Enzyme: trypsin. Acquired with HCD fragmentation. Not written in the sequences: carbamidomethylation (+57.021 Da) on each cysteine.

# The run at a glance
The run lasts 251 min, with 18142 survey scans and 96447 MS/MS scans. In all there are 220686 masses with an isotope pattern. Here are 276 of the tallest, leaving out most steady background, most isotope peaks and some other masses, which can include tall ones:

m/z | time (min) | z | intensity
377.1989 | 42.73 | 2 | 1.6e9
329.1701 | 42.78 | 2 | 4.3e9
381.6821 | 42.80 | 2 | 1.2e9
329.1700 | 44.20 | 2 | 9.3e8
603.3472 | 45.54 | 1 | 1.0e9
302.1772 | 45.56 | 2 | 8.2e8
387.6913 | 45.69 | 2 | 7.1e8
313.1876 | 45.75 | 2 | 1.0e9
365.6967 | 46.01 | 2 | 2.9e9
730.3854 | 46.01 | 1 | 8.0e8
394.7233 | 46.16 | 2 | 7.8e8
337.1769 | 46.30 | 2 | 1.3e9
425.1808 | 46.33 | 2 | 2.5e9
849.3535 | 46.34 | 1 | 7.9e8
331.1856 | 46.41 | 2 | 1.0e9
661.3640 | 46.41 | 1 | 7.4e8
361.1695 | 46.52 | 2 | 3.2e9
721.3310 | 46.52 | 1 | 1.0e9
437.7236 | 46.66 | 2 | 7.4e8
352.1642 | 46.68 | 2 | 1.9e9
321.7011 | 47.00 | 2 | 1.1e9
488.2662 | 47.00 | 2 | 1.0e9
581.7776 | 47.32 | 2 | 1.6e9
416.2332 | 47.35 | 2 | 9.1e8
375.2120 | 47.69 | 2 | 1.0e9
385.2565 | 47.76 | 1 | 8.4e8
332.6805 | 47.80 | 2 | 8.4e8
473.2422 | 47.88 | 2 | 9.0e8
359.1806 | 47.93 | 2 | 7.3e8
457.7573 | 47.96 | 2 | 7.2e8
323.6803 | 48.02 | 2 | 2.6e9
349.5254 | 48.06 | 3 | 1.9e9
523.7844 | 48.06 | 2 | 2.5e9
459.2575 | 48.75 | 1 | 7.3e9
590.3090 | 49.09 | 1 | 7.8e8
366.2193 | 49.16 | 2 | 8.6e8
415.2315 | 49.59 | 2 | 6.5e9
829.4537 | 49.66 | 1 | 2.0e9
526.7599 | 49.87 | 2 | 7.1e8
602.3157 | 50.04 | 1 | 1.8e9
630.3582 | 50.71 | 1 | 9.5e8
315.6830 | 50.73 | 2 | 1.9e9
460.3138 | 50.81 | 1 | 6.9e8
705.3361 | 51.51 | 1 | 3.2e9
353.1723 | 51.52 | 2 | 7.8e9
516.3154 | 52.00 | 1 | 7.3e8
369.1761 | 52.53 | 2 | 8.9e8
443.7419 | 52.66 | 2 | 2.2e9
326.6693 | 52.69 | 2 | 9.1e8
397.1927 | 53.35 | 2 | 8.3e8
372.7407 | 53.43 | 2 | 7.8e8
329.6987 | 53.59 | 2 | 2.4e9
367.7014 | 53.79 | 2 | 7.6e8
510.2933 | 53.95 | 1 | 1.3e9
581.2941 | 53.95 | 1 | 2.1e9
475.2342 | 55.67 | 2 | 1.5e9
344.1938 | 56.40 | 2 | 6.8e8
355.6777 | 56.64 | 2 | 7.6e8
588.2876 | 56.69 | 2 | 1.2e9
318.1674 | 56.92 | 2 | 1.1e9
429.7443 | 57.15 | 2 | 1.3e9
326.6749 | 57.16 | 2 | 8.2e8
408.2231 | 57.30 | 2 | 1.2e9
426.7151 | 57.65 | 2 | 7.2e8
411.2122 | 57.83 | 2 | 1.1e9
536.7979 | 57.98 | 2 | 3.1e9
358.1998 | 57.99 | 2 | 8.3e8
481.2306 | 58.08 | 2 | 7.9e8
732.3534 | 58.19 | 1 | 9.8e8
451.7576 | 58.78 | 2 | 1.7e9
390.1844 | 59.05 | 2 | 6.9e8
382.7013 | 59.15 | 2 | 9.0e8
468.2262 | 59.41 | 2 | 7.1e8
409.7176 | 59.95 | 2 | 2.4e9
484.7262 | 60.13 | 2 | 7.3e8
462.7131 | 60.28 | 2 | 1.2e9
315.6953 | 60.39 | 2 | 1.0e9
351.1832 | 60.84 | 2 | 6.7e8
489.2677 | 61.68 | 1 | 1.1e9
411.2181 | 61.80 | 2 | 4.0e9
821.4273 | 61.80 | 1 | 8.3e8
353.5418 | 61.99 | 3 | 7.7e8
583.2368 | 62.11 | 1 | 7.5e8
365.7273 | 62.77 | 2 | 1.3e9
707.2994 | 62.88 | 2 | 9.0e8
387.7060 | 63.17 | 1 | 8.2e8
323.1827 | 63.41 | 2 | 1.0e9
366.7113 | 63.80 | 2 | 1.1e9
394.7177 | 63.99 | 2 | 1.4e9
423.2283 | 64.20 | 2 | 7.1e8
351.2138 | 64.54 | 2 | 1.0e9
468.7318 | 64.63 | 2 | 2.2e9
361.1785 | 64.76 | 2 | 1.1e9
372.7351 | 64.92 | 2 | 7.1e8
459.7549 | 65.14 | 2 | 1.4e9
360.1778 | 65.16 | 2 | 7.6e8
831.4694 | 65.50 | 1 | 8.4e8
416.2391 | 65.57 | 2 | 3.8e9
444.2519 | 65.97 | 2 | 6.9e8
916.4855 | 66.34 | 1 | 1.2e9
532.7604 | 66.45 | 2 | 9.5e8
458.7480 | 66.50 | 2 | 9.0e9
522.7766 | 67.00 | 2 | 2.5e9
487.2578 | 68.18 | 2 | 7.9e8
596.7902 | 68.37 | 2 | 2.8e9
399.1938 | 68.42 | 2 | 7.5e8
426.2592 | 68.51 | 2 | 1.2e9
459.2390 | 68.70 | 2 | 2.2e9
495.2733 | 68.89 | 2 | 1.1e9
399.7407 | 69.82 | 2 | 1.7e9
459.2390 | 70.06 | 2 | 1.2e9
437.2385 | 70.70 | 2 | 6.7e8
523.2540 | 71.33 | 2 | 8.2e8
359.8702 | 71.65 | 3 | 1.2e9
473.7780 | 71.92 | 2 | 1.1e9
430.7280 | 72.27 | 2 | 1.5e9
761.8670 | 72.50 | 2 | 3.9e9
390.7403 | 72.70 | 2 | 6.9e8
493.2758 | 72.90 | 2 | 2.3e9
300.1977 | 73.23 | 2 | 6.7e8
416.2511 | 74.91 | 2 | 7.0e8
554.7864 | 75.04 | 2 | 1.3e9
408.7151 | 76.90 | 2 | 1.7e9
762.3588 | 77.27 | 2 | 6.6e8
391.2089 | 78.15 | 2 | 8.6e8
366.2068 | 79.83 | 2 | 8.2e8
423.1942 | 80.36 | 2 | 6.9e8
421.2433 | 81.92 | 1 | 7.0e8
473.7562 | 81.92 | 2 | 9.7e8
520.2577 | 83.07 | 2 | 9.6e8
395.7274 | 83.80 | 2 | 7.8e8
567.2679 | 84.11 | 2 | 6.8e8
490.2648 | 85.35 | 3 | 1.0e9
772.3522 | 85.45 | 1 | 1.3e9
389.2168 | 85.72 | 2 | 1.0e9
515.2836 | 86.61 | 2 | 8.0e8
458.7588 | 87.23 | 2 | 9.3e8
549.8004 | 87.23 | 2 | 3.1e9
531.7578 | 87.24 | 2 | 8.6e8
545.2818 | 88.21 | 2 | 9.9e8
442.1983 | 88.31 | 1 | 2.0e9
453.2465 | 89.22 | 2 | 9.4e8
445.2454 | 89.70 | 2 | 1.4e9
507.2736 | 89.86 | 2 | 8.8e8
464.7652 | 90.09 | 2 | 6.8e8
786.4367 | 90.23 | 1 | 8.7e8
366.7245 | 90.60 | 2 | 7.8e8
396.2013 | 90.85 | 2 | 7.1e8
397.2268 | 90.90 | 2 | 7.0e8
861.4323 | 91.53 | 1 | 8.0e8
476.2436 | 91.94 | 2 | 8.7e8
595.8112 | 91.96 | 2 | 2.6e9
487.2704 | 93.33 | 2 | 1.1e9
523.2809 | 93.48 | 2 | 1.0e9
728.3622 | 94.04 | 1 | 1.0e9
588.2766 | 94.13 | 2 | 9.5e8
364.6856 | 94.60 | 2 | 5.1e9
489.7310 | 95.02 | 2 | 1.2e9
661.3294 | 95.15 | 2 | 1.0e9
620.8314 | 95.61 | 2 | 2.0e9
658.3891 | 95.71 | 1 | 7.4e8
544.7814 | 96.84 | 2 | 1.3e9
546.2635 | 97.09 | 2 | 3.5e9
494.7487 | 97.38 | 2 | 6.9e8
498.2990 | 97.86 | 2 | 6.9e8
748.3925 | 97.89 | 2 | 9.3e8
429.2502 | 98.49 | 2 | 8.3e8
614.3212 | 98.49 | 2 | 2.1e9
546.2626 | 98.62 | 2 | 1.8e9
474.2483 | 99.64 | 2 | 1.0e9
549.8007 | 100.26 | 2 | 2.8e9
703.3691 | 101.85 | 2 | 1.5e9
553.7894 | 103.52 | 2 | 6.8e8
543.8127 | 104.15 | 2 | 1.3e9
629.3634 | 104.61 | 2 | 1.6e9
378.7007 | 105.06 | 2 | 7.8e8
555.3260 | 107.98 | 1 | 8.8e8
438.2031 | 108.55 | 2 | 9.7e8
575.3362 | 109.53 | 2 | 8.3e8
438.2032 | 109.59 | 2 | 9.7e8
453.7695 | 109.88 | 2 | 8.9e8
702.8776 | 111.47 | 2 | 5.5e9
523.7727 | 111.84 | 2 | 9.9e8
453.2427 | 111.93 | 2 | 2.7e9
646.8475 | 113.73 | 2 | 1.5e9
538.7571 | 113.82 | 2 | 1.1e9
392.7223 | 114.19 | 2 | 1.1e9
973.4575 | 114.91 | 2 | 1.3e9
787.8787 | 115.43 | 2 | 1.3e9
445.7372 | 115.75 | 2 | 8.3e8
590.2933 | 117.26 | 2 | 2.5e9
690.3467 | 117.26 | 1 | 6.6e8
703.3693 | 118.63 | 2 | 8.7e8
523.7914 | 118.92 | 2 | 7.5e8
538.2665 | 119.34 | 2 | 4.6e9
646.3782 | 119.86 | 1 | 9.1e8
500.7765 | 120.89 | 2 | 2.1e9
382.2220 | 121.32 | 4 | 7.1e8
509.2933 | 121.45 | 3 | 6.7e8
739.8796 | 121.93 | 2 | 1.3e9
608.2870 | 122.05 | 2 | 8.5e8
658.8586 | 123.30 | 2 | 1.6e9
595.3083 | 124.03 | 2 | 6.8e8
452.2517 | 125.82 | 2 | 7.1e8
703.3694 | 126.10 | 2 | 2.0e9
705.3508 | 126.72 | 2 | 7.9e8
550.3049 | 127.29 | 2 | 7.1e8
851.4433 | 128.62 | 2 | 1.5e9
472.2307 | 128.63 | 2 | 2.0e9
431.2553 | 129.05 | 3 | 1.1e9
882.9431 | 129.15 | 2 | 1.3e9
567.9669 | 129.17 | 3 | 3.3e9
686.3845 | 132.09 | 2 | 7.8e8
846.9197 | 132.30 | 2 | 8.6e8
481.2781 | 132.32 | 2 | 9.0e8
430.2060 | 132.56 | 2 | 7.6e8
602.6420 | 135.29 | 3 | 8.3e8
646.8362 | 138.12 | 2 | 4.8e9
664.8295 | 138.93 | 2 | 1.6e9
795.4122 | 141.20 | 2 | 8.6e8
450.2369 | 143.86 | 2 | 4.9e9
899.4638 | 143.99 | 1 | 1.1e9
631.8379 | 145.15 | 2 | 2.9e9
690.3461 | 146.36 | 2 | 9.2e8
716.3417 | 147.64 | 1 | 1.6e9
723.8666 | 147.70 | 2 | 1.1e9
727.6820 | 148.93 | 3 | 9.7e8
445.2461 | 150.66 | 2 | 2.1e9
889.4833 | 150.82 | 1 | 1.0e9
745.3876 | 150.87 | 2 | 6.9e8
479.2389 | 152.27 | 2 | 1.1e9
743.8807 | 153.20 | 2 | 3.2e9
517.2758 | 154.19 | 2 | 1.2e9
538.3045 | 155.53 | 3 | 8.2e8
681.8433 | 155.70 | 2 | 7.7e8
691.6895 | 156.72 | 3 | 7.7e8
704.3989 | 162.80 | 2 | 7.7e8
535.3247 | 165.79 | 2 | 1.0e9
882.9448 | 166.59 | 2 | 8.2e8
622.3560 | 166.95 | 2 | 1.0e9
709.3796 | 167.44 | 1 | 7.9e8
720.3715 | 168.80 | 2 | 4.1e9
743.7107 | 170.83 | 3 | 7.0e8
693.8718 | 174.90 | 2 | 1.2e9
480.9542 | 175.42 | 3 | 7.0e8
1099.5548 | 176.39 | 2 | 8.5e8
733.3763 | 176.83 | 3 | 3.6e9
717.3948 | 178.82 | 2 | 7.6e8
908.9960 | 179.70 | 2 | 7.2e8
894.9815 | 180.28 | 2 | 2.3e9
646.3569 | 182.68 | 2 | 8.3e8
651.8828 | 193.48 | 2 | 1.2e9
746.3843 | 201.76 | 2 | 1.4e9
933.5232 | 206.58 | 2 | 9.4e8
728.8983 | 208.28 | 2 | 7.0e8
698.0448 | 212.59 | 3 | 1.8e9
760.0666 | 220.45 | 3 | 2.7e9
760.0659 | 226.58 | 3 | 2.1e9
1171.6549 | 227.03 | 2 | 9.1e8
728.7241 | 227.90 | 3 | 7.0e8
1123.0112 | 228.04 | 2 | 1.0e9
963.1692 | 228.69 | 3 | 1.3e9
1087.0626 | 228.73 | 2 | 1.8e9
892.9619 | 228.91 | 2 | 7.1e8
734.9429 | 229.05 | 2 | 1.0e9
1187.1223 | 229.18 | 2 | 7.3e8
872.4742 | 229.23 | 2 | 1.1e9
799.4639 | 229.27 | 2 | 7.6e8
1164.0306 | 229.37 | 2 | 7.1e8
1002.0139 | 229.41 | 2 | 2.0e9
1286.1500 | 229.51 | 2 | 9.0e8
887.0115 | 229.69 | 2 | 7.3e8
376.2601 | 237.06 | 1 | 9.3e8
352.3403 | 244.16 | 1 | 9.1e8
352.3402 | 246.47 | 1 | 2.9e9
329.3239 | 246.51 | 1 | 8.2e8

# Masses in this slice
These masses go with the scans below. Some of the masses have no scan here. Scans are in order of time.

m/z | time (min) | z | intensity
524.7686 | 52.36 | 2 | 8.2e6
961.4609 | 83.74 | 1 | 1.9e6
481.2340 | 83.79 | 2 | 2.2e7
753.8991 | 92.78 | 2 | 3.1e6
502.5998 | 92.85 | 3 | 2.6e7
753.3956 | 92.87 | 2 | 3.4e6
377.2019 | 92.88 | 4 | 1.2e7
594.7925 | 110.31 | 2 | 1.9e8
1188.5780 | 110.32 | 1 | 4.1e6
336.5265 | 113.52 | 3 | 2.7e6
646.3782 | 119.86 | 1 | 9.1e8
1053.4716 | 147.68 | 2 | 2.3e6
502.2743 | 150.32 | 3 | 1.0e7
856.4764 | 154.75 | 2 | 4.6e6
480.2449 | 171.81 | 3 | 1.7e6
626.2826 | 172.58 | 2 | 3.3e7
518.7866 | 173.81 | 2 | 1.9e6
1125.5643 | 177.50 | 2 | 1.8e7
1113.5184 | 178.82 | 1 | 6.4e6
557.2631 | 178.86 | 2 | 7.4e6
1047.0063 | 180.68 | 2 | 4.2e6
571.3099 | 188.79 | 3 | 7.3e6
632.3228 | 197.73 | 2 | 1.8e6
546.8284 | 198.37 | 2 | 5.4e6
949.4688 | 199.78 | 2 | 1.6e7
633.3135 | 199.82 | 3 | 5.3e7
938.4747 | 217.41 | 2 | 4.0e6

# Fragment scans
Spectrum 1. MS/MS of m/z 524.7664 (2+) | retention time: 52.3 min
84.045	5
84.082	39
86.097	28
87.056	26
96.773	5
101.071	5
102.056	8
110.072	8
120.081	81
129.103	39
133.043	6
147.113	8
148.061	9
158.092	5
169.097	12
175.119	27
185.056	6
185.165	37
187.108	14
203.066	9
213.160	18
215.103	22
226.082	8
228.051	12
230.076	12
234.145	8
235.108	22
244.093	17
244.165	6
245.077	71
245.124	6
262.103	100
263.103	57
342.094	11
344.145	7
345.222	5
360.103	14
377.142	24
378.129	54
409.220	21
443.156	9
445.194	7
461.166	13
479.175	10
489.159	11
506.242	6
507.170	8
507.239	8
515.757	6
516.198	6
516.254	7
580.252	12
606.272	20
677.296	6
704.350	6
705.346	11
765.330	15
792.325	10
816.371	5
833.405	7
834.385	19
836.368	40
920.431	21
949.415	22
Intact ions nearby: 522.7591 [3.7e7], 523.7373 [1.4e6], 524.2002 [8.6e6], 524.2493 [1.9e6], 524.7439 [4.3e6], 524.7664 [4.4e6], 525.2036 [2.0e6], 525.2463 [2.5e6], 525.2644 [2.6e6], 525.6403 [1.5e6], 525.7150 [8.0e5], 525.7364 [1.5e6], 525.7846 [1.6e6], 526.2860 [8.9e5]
Leading candidate: KSETEEIGR - 85%; something else - 15%
Marked peaks:
imm E-18 84.045
imm K-17 84.082
imm L/I 86.097
imm E 102.056
y_1-17 158.092
y_1 175.119
b_4-17^2 215.103
b_6-17^2 344.145
y_3 345.222
prec-18^2 515.757
prec-17^2 516.254
y_6 704.350
y_7-17 816.371
y_7 833.405
y_8 920.431

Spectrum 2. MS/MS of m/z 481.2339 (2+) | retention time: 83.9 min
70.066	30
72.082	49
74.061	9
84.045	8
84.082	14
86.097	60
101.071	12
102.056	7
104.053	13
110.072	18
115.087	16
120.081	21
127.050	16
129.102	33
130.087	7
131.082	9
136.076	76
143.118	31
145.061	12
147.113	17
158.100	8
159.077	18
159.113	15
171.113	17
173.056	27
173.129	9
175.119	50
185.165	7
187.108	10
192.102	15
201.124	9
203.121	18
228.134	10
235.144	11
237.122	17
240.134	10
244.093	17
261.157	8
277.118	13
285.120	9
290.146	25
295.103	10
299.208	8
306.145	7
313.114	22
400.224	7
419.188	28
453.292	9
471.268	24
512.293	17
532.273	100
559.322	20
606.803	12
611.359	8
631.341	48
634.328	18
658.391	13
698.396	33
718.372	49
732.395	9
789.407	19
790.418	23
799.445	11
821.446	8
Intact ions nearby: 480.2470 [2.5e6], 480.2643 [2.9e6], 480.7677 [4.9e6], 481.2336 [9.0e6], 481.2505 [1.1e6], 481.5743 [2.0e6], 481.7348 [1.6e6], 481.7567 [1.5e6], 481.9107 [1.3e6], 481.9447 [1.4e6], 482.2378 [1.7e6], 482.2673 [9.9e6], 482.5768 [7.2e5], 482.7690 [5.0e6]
Leading candidate: GDASVLEDR - 99%
Marked peaks:
imm V 72.082
imm E-18 84.045
imm L/I 86.097
imm E 102.056
a_2 145.061
b_2 173.056
y_1 175.119
b_3 244.093
y_2 290.146
b_4-18 313.114
y_3 419.188
y_4 532.273
y_5 631.341
y_6 718.372
y_7 789.407

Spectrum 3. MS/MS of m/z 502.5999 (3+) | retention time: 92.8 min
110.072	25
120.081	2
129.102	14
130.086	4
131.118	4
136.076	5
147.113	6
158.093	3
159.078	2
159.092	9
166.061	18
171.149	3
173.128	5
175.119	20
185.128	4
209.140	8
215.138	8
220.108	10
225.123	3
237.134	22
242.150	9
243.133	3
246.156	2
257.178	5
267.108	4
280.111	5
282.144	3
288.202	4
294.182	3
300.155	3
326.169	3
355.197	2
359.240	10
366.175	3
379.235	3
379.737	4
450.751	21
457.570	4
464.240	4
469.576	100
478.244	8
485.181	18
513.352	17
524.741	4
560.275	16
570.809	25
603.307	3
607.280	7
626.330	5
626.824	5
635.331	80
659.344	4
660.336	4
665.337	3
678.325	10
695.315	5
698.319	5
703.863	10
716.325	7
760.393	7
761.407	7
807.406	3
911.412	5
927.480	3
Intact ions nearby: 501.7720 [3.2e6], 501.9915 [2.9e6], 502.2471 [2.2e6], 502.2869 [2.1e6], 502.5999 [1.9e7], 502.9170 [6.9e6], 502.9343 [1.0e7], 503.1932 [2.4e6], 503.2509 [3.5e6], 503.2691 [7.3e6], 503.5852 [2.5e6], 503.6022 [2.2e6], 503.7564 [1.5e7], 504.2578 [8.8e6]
Leading candidate: VHEGRPNIEDAIR - 99%
Marked peaks:
imm H 110.072
y_1-17 158.093
y_1 175.119
a_2 209.140
b_2 237.134
y_2 288.202
int DAI 300.155
y_3 359.240
b_3 366.175
y_8^2 464.240
y_12^3 469.576
y_10^2 570.809
y_5 603.307
y_11-18^2 626.330
y_11-17^2 626.824
y_11^2 635.331
y_12^2 703.863
y_8 927.480

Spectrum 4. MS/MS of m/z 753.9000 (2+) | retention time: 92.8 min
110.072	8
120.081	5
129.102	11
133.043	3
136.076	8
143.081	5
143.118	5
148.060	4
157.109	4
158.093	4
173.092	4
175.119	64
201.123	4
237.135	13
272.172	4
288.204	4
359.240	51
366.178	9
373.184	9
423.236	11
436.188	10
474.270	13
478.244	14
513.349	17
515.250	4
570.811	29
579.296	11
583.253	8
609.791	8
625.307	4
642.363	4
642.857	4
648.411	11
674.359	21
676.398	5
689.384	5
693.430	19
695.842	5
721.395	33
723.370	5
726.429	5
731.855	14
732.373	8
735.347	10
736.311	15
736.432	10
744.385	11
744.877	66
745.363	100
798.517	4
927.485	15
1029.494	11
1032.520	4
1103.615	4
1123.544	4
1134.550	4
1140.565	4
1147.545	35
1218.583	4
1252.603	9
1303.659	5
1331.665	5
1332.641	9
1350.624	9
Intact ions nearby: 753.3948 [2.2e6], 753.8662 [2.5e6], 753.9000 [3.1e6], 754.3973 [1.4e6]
Leading candidate: VHEGRPNIEDAIR isolated at M+1 - 99%
Marked peaks:
imm H 110.072
y_1-18 157.109
y_1-17 158.093
y_1 175.119
b_2 237.135
y_2 288.204
y_3 359.240
b_3 366.178
y_4 474.270
y_10^2 570.811
b_5 579.296
b_11^2 609.791
prec-18^2 744.385
prec-17^2 744.877
y_8 927.485
b_9 1032.520
b_10 1147.545
b_11 1218.583
b_12 1331.665

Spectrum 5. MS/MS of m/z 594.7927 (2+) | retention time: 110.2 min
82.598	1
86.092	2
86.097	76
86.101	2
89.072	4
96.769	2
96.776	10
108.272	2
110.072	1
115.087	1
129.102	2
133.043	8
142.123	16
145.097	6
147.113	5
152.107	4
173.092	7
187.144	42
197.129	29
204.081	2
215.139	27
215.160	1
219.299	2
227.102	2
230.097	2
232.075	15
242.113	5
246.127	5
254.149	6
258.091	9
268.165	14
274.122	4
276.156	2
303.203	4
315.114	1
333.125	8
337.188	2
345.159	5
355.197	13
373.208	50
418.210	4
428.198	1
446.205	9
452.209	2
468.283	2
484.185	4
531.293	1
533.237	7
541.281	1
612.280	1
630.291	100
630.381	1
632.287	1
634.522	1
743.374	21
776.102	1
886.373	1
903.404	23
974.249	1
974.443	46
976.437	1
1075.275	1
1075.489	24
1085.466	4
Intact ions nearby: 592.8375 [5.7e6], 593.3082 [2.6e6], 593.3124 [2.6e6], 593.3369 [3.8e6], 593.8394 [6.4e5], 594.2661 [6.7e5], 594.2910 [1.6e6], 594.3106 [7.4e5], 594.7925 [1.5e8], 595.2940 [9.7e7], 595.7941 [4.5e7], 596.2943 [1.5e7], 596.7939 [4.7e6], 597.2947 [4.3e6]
Leading candidate: ITACIPCPEK - 99%
Marked peaks:
imm L/I 86.097
y_1-18 129.102
imm C(cam) 133.043
int TA-28 145.097
y_1 147.113
int TA 173.092
a_2 187.144
b_2-18 197.129
int AC-28 204.081
b_2 215.139
int PE 227.102
int PC-28 230.097
int AC 232.075
int CI-28 246.127
int PC 258.091
b_3-18 268.165
int CI 274.122
y_2 276.156
int TAC-18 315.114
int TAC 333.125
int ACI 345.159
y_3-18 355.197
y_3 373.208
a_4 418.210
b_4-18 428.198
b_4 446.205
y_7^2 452.209
int PCPE 484.185
y_4 533.237
b_5-18 541.281
y_5-18 612.280
y_5 630.291
y_6 743.374
y_7-17 886.373
y_7 903.404
y_8 974.443
y_9 1075.489

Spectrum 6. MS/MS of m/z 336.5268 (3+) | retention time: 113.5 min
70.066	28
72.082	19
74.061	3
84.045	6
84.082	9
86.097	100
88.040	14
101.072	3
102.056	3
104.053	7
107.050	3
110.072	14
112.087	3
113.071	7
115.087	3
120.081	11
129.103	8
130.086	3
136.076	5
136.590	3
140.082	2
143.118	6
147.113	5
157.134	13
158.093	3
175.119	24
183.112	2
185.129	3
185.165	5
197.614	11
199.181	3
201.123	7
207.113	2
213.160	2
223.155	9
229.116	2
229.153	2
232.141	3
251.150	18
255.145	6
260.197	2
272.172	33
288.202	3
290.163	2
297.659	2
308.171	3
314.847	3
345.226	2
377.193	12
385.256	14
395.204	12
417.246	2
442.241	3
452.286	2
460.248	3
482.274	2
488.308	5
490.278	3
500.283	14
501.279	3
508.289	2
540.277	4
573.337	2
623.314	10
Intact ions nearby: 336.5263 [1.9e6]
Leading candidate: HLGSLDLPR - 99%
Marked peaks:
imm P 70.066
imm L/I 86.097
imm D 88.040
imm H 110.072
imm R-17 112.087
y_2^2 136.590
y_1-17 158.093
y_1 175.119
int SL-18 183.112
int SL 201.123
a_2 223.155
b_2 251.150
y_2-17 255.145
y_2 272.172
b_3-18 290.163
b_3 308.171
b_4-18 377.193
y_3 385.256
b_4 395.204
y_4-18 482.274
b_5-18 490.278
y_4 500.283
b_5 508.289
b_6 623.314

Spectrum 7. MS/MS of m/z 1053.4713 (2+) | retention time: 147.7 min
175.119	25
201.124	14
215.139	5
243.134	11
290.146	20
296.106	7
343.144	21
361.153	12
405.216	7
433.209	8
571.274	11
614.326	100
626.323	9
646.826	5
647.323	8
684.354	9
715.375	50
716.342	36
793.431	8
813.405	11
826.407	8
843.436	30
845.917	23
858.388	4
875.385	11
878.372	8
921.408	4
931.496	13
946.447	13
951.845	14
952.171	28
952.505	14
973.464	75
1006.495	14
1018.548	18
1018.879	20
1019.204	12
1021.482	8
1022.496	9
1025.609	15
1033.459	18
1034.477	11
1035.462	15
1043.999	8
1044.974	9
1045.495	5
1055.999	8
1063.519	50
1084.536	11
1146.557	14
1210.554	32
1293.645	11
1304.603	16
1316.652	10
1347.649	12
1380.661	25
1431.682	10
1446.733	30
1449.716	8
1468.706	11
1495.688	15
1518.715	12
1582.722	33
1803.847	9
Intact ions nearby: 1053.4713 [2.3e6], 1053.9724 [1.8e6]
Leading candidate: LSCYSDGLM(+15.99)GYQTPNIDR - 99%
Marked peaks:
y_1 175.119
b_2 201.124
y_2 290.146
b_3-18 343.144
b_3 361.153
y_5 614.326
y_6 715.375
y_7-17 826.407
y_7 843.436
b_8-18 878.372
y_8 1006.495
y_9 1063.519
y_10-64 1146.557
y_10 1210.554
y_12 1380.661
y_13-64 1431.682
y_13 1495.688
y_14-64 1518.715
y_14 1582.722

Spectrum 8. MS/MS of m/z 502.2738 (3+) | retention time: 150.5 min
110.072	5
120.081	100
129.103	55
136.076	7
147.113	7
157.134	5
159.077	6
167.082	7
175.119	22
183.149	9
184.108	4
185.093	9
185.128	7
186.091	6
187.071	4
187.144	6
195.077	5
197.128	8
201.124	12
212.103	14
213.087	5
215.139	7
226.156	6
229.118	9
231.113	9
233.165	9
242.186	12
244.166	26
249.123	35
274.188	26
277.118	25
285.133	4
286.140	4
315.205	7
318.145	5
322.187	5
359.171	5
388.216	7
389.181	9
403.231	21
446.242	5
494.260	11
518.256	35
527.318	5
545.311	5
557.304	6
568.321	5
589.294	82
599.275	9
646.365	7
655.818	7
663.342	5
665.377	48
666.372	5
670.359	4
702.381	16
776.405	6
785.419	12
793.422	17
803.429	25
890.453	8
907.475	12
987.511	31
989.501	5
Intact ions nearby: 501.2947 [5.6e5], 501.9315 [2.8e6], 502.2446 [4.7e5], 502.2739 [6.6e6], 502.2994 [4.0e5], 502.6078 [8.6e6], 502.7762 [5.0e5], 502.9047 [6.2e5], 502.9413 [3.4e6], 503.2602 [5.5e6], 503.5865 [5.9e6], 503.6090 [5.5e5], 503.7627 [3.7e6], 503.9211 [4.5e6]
Leading candidate: FQ(+0.98)LKPSTIADEVR - 98%
Marked peaks:
imm F 120.081
int IA-28 157.134
int AD-28 159.077
int PS-18 167.082
y_1 175.119
int PS 185.093
int IA 185.128
int AD 187.071
int TI-28 187.144
int TI-18 197.128
int EV-28 201.124
int TI 215.139
int KP 226.156
int EV 229.118
int LK 242.186
a_2 249.123
y_2 274.188
b_2 277.118
int PST 286.140
y_3 403.231
y_9^2 494.260
y_4 518.256
y_5 589.294
y_12-18^2 670.359
b_6 702.381
b_7-18 785.419
b_7 803.429
y_8 890.453
y_9 987.511

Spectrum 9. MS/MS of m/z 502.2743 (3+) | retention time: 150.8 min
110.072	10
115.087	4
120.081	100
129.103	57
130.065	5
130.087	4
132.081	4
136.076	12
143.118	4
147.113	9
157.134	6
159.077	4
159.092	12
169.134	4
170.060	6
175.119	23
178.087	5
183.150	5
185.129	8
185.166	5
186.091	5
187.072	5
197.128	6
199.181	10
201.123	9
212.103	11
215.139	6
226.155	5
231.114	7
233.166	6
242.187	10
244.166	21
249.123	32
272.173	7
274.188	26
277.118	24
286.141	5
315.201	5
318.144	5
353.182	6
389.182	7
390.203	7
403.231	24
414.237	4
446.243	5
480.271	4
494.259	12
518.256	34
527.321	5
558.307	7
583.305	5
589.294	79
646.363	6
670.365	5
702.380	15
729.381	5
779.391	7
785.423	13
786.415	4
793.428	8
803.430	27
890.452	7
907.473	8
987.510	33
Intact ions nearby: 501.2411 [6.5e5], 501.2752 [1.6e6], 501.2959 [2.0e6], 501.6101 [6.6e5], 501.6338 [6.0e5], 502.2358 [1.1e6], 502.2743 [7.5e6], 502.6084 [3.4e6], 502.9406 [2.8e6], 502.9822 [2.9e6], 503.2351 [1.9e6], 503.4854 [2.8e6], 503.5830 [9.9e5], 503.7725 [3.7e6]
The same precursor as scan 8 and at about the same time. Recurring here: scan 8's y_1, y_2, y_3, y_4, y_5, y_8, y_9 and y_9^2.
Leading candidate: FQ(+0.98)LKPSTIADEVR - 98%
Marked peaks:
imm F 120.081
int IA-28 157.134
int AD-28 159.077
y_1 175.119
int IA 185.129
int AD 187.072
int TI-18 197.128
int TI 215.139
int KP 226.155
int LK 242.187
a_2 249.123
y_2 274.188
b_2 277.118
int PST 286.141
b_3 390.203
y_3 403.231
int KPST 414.237
y_9^2 494.259
y_4 518.256
y_10^2 558.307
y_5 589.294
y_12-18^2 670.365
b_6 702.380
b_7-18 785.423
b_7 803.430
y_8 890.452
y_9 987.510

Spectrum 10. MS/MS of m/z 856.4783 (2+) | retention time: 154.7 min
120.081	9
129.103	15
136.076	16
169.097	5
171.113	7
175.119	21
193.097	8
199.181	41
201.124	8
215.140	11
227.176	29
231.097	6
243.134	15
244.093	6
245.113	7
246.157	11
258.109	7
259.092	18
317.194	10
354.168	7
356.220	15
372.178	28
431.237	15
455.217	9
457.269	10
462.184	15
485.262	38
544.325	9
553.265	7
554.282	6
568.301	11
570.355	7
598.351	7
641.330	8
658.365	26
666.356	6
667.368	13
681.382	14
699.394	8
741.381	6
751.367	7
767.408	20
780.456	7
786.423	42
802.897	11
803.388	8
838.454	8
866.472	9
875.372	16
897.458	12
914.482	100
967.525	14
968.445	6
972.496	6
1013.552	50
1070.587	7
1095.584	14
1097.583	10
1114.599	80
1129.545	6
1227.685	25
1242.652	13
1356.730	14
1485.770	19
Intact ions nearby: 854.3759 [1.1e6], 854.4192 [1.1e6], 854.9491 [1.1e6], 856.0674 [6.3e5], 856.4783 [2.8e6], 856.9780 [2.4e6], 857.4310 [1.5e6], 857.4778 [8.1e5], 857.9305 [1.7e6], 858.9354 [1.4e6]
Leading candidate: LIEELTVQQNLNAAR - 90%
Marked peaks:
y_1 175.119
a_2 199.181
int TV 201.124
int LT 215.140
b_2 227.176
int EE-28 231.097
int IE 243.134
y_2 246.157
int EE 259.092
y_3 317.194
int IEE-18 354.168
b_3 356.220
int IEE 372.178
y_4 431.237
a_4 457.269
b_4 485.262
y_5 544.325
a_5 570.355
b_5 598.351
y_6 658.365
b_6-18 681.382
b_6 699.394
b_7-18 780.456
y_7 786.423
y_8-17 897.458
y_8 914.482
y_9 1013.552
y_10-17 1097.583
y_10 1114.599
y_11 1227.685
y_12 1356.730
y_13 1485.770

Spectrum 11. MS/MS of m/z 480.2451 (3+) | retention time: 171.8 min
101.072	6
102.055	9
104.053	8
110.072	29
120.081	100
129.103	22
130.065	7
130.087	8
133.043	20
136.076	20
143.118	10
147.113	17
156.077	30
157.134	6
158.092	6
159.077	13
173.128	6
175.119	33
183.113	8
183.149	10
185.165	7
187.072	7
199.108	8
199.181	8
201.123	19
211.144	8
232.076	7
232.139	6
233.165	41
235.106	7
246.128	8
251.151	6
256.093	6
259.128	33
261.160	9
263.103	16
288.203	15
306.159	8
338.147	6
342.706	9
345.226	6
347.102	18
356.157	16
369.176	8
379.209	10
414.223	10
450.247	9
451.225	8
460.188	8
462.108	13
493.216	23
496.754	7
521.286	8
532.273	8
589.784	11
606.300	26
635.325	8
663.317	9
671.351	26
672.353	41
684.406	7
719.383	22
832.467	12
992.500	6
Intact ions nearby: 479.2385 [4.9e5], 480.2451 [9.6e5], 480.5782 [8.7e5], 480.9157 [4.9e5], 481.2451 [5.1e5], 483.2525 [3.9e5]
Leading candidate: IFDACLILHAEH - 99%
Marked peaks:
imm E 102.055
imm H 110.072
imm F 120.081
imm C(cam) 133.043
y_1 156.077
a_2 233.165
b_2 261.160
y_3-18 338.147
int DAC 347.102
y_3 356.157
int DACL 460.188
y_4 493.216
y_8^2 496.754
y_9^2 532.273
y_10^2 589.784
y_5 606.300
y_11^2 663.317
y_6 719.383
y_7 832.467
y_8 992.500

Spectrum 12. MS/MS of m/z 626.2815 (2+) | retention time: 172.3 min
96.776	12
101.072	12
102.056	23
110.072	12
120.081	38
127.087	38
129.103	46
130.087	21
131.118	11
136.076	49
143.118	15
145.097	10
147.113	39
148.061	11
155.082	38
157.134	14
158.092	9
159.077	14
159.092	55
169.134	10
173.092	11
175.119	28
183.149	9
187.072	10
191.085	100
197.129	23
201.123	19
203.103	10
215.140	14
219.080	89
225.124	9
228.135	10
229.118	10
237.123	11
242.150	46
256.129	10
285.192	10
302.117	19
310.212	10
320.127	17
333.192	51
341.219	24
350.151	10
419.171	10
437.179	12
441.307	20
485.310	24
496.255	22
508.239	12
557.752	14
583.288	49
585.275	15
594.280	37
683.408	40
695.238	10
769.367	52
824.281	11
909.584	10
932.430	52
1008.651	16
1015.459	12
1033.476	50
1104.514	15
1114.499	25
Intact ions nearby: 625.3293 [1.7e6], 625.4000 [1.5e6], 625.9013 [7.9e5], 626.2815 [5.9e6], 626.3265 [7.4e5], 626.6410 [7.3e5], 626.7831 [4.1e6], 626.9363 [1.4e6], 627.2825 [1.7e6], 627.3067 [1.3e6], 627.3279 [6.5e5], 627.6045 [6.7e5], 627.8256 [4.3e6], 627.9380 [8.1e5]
Leading candidate: M(+15.99)ATYWSYWK - 99%
Marked peaks:
y_1-18 129.103
y_1-17 130.087
imm Y 136.076
int AT-28 145.097
y_1 147.113
b_2-64 155.082
imm W 159.092
int AT 173.092
a_2 191.085
b_2 219.080
b_3-64 256.129
b_3-18 302.117
b_3 320.127
y_2 333.192
int YW 350.151
int YWS-18 419.171
int YWS 437.179
y_3 496.255
y_7-18^2 508.239
y_4 583.288
prec-64^2 594.280
y_5 769.367
y_6 932.430
y_7-18 1015.459
y_7 1033.476
y_8 1104.514

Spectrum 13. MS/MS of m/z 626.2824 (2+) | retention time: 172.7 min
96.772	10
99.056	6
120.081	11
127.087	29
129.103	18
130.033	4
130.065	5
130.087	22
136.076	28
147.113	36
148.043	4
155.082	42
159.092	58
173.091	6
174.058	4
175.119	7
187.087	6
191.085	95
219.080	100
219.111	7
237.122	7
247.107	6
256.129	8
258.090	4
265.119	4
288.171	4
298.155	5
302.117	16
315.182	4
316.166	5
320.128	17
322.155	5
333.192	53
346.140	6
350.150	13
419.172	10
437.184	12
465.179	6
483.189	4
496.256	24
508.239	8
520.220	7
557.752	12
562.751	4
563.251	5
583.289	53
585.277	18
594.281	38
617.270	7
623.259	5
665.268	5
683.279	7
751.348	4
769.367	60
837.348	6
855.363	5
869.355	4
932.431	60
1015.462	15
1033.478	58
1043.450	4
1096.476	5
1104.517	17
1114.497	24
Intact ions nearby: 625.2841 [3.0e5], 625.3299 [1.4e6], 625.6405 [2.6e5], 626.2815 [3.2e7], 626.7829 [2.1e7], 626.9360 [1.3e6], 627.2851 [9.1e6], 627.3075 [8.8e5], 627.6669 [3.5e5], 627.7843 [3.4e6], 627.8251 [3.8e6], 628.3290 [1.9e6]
The same precursor as scan 12 and at about the same time. Shared peaks include that scan's y_1, y_2, y_3, y_4, y_5, y_6, y_7 and y_8.
Leading candidate: M(+15.99)ATYWSYWK - 99%
Marked peaks:
y_1-18 129.103
y_1-17 130.087
imm Y 136.076
y_1 147.113
b_2-64 155.082
imm W 159.092
int AT 173.091
a_2 191.085
b_2 219.080
int TY-28 237.122
int TY-18 247.107
b_3-64 256.129
int TY 265.119
b_3-18 302.117
y_2-18 315.182
y_2-17 316.166
b_3 320.128
int YW-28 322.155
y_2 333.192
int YW 350.150
int YWS-18 419.172
int YWS 437.184
b_4-18 465.179
b_4 483.189
y_3 496.256
y_7-18^2 508.239
y_4 583.289
prec-64^2 594.281
prec-18^2 617.270
int WSYW 623.259
y_5 769.367
b_7-64 855.363
y_6 932.431
y_7-18 1015.462
y_7 1033.478
y_8 1104.517

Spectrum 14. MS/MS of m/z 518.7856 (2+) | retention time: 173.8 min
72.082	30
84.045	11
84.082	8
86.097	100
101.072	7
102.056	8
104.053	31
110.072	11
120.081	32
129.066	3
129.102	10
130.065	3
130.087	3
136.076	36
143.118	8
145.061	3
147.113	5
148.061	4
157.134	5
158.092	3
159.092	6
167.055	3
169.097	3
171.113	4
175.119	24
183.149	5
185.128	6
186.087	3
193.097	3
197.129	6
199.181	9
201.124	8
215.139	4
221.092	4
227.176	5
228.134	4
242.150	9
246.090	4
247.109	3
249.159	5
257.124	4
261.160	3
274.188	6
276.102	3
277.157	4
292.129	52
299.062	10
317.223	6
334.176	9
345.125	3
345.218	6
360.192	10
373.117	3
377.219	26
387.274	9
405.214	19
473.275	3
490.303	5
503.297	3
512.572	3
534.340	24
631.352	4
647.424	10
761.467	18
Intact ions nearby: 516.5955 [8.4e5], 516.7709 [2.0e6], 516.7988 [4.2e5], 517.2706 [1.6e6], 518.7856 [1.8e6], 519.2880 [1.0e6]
Leading candidate: SGMNLFIVR - 95%; SGMNLFLVR - 5%
The sequence fits with Ile and with Leu.
Marked peaks for the leading candidate:
imm V 72.082
imm L/I 86.097
imm M 104.053
imm F 120.081
b_2 145.061
y_1-17 158.092
y_1 175.119
int NL 228.134
int MN 246.090
int LF 261.160
y_2 274.188
b_3 276.102
b_4-17 373.117
y_3 387.274
y_4 534.340
y_5 647.424
y_6 761.467

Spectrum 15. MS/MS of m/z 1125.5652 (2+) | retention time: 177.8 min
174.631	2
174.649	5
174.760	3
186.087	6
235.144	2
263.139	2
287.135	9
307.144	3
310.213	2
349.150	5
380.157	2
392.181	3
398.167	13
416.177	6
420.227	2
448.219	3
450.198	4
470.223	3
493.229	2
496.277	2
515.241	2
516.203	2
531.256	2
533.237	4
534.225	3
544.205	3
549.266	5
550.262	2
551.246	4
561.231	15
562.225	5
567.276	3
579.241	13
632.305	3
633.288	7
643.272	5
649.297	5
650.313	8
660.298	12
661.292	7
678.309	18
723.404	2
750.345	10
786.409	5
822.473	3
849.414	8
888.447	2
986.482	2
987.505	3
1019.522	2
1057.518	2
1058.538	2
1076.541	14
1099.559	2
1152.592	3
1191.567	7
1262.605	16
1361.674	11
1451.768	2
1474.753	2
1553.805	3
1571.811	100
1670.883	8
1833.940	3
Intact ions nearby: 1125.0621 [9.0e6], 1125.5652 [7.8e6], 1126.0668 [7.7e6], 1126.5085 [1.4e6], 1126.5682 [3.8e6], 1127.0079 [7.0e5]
Leading candidate: ESGRYVPVVADGGIVTGGDICK isolated at M+1 - 90%
Marked peaks:
y_2 307.144
y_3 420.227
y_6 649.297
y_7 750.345
y_8 849.414
y_10 1019.522
y_11-18 1058.538
y_11 1076.541
y_12 1191.567
y_13 1262.605
y_14 1361.674

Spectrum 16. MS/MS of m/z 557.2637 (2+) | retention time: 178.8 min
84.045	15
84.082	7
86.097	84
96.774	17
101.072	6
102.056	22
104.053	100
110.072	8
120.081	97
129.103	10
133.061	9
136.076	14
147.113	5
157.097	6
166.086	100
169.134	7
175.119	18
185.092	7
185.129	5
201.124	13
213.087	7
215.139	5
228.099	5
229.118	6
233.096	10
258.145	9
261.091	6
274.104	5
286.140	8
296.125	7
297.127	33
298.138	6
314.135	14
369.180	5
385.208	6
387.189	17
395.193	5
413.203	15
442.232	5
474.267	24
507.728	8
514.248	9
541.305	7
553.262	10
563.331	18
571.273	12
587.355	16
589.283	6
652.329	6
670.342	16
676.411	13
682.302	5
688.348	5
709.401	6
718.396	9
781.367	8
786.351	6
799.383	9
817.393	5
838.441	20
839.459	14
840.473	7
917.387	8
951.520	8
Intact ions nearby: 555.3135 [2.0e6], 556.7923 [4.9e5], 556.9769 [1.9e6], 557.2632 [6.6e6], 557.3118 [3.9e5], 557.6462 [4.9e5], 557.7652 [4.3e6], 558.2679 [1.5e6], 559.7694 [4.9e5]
Leading candidate: ETTVTGVEMF - 85%; something else - 15%
Marked peaks:
imm E-18 84.045
a_1 102.056
imm M 104.053
imm F 120.081
int GV-28 129.103
int GV 157.097
y_1 166.086
int TV 201.124
b_2-18 213.087
int VE 229.118
int EM-28 233.096
int VTG 258.145
int EM 261.091
int GVE 286.140
y_2 297.127
b_3-18 314.135
int TGVE 387.189
b_4-18 413.203
b_5-18 514.248
b_6-18 571.273
b_6 589.283
b_7-18 670.342
b_7 688.348
b_8-18 799.383
b_8 817.393

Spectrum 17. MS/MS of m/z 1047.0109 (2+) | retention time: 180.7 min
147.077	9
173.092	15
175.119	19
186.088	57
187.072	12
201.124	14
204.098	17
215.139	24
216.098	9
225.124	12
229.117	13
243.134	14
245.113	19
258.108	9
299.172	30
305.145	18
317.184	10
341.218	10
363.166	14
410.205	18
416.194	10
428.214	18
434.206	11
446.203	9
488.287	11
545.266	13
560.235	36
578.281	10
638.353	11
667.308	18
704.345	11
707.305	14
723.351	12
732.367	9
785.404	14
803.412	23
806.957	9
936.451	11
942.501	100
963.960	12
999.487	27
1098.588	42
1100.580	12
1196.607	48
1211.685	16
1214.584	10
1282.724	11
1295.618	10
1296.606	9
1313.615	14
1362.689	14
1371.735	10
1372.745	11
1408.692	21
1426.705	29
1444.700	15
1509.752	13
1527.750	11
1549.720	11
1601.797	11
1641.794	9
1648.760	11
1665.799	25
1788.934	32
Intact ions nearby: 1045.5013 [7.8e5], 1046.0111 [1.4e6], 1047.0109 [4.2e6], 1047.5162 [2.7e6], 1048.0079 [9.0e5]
Leading candidate: ELGQPIIM(+15.99)HDYITGGFTAN - 95%
Marked peaks:
y_2-18 186.088
y_2-17 187.072
y_2 204.098
a_2 215.139
int TGG 216.098
b_2-18 225.124
b_2 243.134
int LGQ 299.172
y_3 305.145
int TGGF 363.166
b_4-18 410.205
b_4 428.214
y_4-18 434.206
b_6 638.353
y_7 667.308
int PIIM(+15.99)HD 723.351
b_17-18^2 936.451
b_11-18 1295.618
b_11-17 1296.606
b_11 1313.615
b_12-18 1408.692
b_12 1426.705
b_13-18 1509.752
b_13 1527.750
y_15-64 1601.797
b_15 1641.794
y_15-17 1648.760
y_15 1665.799

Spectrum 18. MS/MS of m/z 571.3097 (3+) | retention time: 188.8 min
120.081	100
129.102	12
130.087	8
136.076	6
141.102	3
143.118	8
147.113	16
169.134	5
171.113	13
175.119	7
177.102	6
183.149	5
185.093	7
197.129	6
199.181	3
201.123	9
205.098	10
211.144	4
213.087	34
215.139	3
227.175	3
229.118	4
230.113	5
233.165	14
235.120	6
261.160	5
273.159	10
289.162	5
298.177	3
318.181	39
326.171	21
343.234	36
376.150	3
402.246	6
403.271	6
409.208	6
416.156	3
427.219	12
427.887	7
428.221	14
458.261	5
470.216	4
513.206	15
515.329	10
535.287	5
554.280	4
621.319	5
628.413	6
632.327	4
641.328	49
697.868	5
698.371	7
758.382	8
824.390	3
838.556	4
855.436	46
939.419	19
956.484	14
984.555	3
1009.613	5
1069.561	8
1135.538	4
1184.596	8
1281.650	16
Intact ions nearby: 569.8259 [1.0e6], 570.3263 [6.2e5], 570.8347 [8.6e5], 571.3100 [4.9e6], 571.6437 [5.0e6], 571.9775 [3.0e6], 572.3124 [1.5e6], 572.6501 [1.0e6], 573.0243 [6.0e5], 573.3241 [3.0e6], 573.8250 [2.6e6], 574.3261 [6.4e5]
Leading candidate: unassigned

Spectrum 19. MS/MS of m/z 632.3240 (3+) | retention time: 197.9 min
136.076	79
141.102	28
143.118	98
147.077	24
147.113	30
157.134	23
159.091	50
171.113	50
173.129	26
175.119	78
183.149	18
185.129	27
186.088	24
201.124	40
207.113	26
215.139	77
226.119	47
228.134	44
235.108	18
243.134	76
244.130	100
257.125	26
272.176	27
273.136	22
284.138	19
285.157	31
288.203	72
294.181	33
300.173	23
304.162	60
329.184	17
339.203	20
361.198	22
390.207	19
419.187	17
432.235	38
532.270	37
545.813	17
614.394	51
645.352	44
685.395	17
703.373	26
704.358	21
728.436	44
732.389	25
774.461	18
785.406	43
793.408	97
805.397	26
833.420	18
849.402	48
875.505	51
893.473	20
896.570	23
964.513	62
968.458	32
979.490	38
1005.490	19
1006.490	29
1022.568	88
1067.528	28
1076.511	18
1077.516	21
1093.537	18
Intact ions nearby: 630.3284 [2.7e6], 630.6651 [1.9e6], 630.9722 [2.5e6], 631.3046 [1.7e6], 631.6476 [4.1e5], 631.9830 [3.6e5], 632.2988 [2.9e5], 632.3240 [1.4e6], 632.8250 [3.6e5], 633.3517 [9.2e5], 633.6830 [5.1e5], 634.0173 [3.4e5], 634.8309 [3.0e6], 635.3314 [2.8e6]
Leading candidate: VQTPWFGAGVGM(+15.99)NVAWR isolated at M+3 - 90%
Marked peaks:
imm W 159.091
y_1 175.119
b_2 228.134
b_3 329.184
y_2 361.198
y_3 432.235
y_5 645.352
y_7-64 785.406
y_7 849.402
y_9 1005.490
y_9 iso1 1006.490

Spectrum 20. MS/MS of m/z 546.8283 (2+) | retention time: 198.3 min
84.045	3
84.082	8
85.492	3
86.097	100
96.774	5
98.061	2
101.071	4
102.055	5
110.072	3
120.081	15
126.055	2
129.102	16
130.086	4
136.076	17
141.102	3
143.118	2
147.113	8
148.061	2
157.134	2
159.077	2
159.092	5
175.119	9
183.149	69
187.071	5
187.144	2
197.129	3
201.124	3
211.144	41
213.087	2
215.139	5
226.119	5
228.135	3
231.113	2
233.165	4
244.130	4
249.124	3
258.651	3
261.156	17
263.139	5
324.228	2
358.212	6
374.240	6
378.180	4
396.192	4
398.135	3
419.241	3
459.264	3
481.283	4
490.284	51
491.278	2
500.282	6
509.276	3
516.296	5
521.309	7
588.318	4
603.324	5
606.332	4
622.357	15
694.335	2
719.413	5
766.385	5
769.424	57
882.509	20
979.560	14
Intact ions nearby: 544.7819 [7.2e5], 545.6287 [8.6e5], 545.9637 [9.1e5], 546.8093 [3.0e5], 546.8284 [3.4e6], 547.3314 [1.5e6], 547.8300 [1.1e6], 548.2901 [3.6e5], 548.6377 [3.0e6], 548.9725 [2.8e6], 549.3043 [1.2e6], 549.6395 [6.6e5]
Leading candidate: IPIFTFINK - 50%; LPIFTFINK - 50%
The sequence fits with Ile and with Leu.
Marked peaks for the leading candidate:
imm K-17 84.082
imm L/I 86.097
imm F 120.081
y_1-18 129.102
y_1-17 130.086
y_1 147.113
a_2 183.149
b_2 211.144
int IN 228.135
int FT-18 231.113
y_2-17 244.130
int FT 249.124
y_2 261.156
b_3 324.228
int PIF 358.212
y_3 374.240
int FTF-18 378.180
int FTF 396.192
y_8-18^2 481.283
y_8^2 490.284
int IFTF 509.276
y_4 521.309
int PIFTF 606.332
y_5 622.357
b_6 719.413
y_6 769.424
y_7 882.509
y_8 979.560

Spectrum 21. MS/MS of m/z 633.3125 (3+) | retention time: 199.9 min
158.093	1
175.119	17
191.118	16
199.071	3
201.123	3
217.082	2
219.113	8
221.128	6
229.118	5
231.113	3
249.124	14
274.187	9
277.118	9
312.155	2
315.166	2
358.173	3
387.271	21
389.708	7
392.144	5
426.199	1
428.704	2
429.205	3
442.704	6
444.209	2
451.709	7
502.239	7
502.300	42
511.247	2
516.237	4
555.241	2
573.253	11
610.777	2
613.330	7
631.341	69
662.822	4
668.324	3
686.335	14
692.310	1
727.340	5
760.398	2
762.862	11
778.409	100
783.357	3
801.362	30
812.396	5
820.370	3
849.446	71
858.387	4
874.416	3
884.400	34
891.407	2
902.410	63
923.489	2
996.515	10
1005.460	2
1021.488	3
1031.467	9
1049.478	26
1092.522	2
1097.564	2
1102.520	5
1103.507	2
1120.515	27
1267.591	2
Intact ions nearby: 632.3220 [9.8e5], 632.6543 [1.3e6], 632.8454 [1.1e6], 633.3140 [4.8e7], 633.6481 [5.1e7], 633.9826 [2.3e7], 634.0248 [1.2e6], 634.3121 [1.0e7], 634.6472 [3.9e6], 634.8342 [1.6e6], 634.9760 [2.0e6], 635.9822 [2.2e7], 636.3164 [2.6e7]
Leading candidate: KGEEELDTFAFEDLVR - 99%
Marked peaks:
y_1-17 158.093
y_1 175.119
int FA-28 191.118
int DT-18 199.071
int LD-28 201.123
int DT 217.082
int FA 219.113
int TF-28 221.128
int LD 229.118
int TF-18 231.113
int TF 249.124
y_2 274.187
int FE 277.118
b_3 315.166
y_3 387.271
y_6^2 389.708
int FED 392.144
b_4-18 426.199
b_8-18^2 442.704
b_4 444.209
b_8^2 451.709
y_4 502.300
b_9-18^2 516.237
b_5-18 555.241
b_5 573.253
y_5-18 613.330
y_5 631.341
b_6-18 668.324
b_6 686.335
y_6-18 760.398
y_6 778.409
b_7-18 783.357
b_7 801.362
y_7 849.446
a_8 874.416
b_8-18 884.400
b_8 902.410
y_8 996.515
a_9 1021.488
b_9-18 1031.467
b_9 1049.478
a_10 1092.522
y_9 1097.564
b_10 1120.515
b_11 1267.591

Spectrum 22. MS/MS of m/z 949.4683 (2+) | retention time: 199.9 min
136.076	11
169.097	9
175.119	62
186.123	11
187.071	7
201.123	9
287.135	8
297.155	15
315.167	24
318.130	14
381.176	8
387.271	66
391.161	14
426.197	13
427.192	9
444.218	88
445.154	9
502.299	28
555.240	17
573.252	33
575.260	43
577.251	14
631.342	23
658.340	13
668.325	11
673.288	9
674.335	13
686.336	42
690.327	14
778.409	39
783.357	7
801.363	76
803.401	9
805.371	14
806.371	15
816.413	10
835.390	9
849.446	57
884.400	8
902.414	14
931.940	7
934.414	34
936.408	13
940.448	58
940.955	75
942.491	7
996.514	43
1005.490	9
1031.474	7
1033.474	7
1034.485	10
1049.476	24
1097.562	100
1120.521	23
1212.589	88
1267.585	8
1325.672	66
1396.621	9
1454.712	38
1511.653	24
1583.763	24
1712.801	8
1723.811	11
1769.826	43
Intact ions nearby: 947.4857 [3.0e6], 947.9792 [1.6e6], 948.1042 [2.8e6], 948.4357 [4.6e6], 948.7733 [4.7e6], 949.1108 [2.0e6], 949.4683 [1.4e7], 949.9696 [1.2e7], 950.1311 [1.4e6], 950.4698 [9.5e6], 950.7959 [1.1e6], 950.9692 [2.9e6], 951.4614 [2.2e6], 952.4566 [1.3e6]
The same neutral mass as scan 21, at another charge and at about the same time. Recurring here: that scan's y_1, y_3, y_4, y_5, y_6, y_7, y_8 and y_9.
Leading candidate: KGEEELDTFAFEDLVR - 99%
Marked peaks:
b_2-17 169.097
y_1 175.119
b_2 186.123
int GE 187.071
b_3-18 297.155
b_3 315.167
y_3 387.271
b_4-18 426.197
int GEEE 445.154
y_4 502.299
b_5-18 555.240
b_5 573.252
y_5 631.342
a_6 658.340
b_6-18 668.325
b_6 686.336
y_6 778.409
b_7-18 783.357
b_7 801.363
y_7 849.446
b_8-18 884.400
b_8 902.414
prec-17^2 940.955
y_8 996.514
b_9-18 1031.474
b_9 1049.476
y_9 1097.562
b_10 1120.521
y_10 1212.589
b_11 1267.585
y_11 1325.672
b_12 1396.621
y_12 1454.712
b_13 1511.653
y_13 1583.763
y_14 1712.801
b_15 1723.811
y_15 1769.826

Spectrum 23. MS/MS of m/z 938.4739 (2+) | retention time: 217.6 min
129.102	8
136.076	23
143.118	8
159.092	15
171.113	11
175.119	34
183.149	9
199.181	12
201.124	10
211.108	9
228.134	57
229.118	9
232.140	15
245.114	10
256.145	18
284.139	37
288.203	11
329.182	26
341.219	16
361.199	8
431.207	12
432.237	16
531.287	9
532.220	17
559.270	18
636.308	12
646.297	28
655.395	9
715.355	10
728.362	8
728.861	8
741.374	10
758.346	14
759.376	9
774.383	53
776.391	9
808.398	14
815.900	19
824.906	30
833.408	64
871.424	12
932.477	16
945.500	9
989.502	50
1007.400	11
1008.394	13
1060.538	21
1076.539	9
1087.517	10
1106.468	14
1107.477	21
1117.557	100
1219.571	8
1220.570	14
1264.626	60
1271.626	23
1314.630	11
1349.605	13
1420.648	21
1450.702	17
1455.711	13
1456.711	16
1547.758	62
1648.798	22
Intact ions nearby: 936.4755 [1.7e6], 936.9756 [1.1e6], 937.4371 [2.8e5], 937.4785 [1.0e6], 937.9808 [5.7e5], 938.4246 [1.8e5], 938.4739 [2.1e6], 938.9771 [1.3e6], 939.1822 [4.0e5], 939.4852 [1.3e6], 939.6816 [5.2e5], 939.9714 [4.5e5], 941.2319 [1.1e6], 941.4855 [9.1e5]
Leading candidate: VQTPWFGAGVGMNVAWR - 99%
Marked peaks:
int VA-28 143.118
imm W 159.092
int VA 171.113
y_1 175.119
b_2-17 211.108
b_2 228.134
int PW-28 256.145
int PW 284.139
b_3 329.182
y_2 361.199
int PWF 431.207
y_3 432.237
int PWFGA 559.270
b_6-18 741.374
b_6 759.376
y_14^2 774.383
y_6 776.391
y_15-18^2 815.900
y_15^2 824.906
y_7 833.408
y_8 932.477
y_9 989.502
y_10 1060.538
y_11 1117.557
y_12 1264.626
y_13 1450.702
y_14 1547.758
y_15 1648.798

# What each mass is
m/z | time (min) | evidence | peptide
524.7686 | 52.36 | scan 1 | KSETEEIGR
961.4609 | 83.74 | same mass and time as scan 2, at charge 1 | GDASVLEDR
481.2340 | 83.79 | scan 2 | GDASVLEDR
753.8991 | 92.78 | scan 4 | VHEGRPNIEDAIR isolated at M+1
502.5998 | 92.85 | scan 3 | VHEGRPNIEDAIR
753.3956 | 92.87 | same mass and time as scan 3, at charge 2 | VHEGRPNIEDAIR
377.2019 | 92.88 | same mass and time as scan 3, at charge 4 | VHEGRPNIEDAIR
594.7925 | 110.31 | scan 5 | ITACIPCPEK
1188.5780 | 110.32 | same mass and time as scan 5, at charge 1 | ITACIPCPEK
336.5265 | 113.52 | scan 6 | HLGSLDLPR
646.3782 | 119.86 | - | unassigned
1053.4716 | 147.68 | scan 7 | LSCYSDGLM(+15.99)GYQTPNIDR
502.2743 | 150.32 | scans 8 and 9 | FQ(+0.98)LKPSTIADEVR
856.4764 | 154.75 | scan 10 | LIEELTVQQNLNAAR
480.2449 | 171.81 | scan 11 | IFDACLILHAEH
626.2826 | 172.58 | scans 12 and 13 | M(+15.99)ATYWSYWK
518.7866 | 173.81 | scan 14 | SGMNLFIVR
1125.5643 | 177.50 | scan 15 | ESGRYVPVVADGGIVTGGDICK isolated at M+1
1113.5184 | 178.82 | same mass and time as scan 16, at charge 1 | ETTVTGVEMF
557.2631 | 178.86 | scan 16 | ETTVTGVEMF
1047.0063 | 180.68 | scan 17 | ELGQPIIM(+15.99)HDYITGGFTAN
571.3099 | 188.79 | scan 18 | unassigned
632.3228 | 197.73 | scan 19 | VQTPWFGAGVGM(+15.99)NVAWR isolated at M+3
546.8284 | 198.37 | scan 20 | IPIFTFINK (I or L uncertain)
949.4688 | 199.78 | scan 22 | KGEEELDTFAFEDLVR
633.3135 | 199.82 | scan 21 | KGEEELDTFAFEDLVR
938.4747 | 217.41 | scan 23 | VQTPWFGAGVGMNVAWR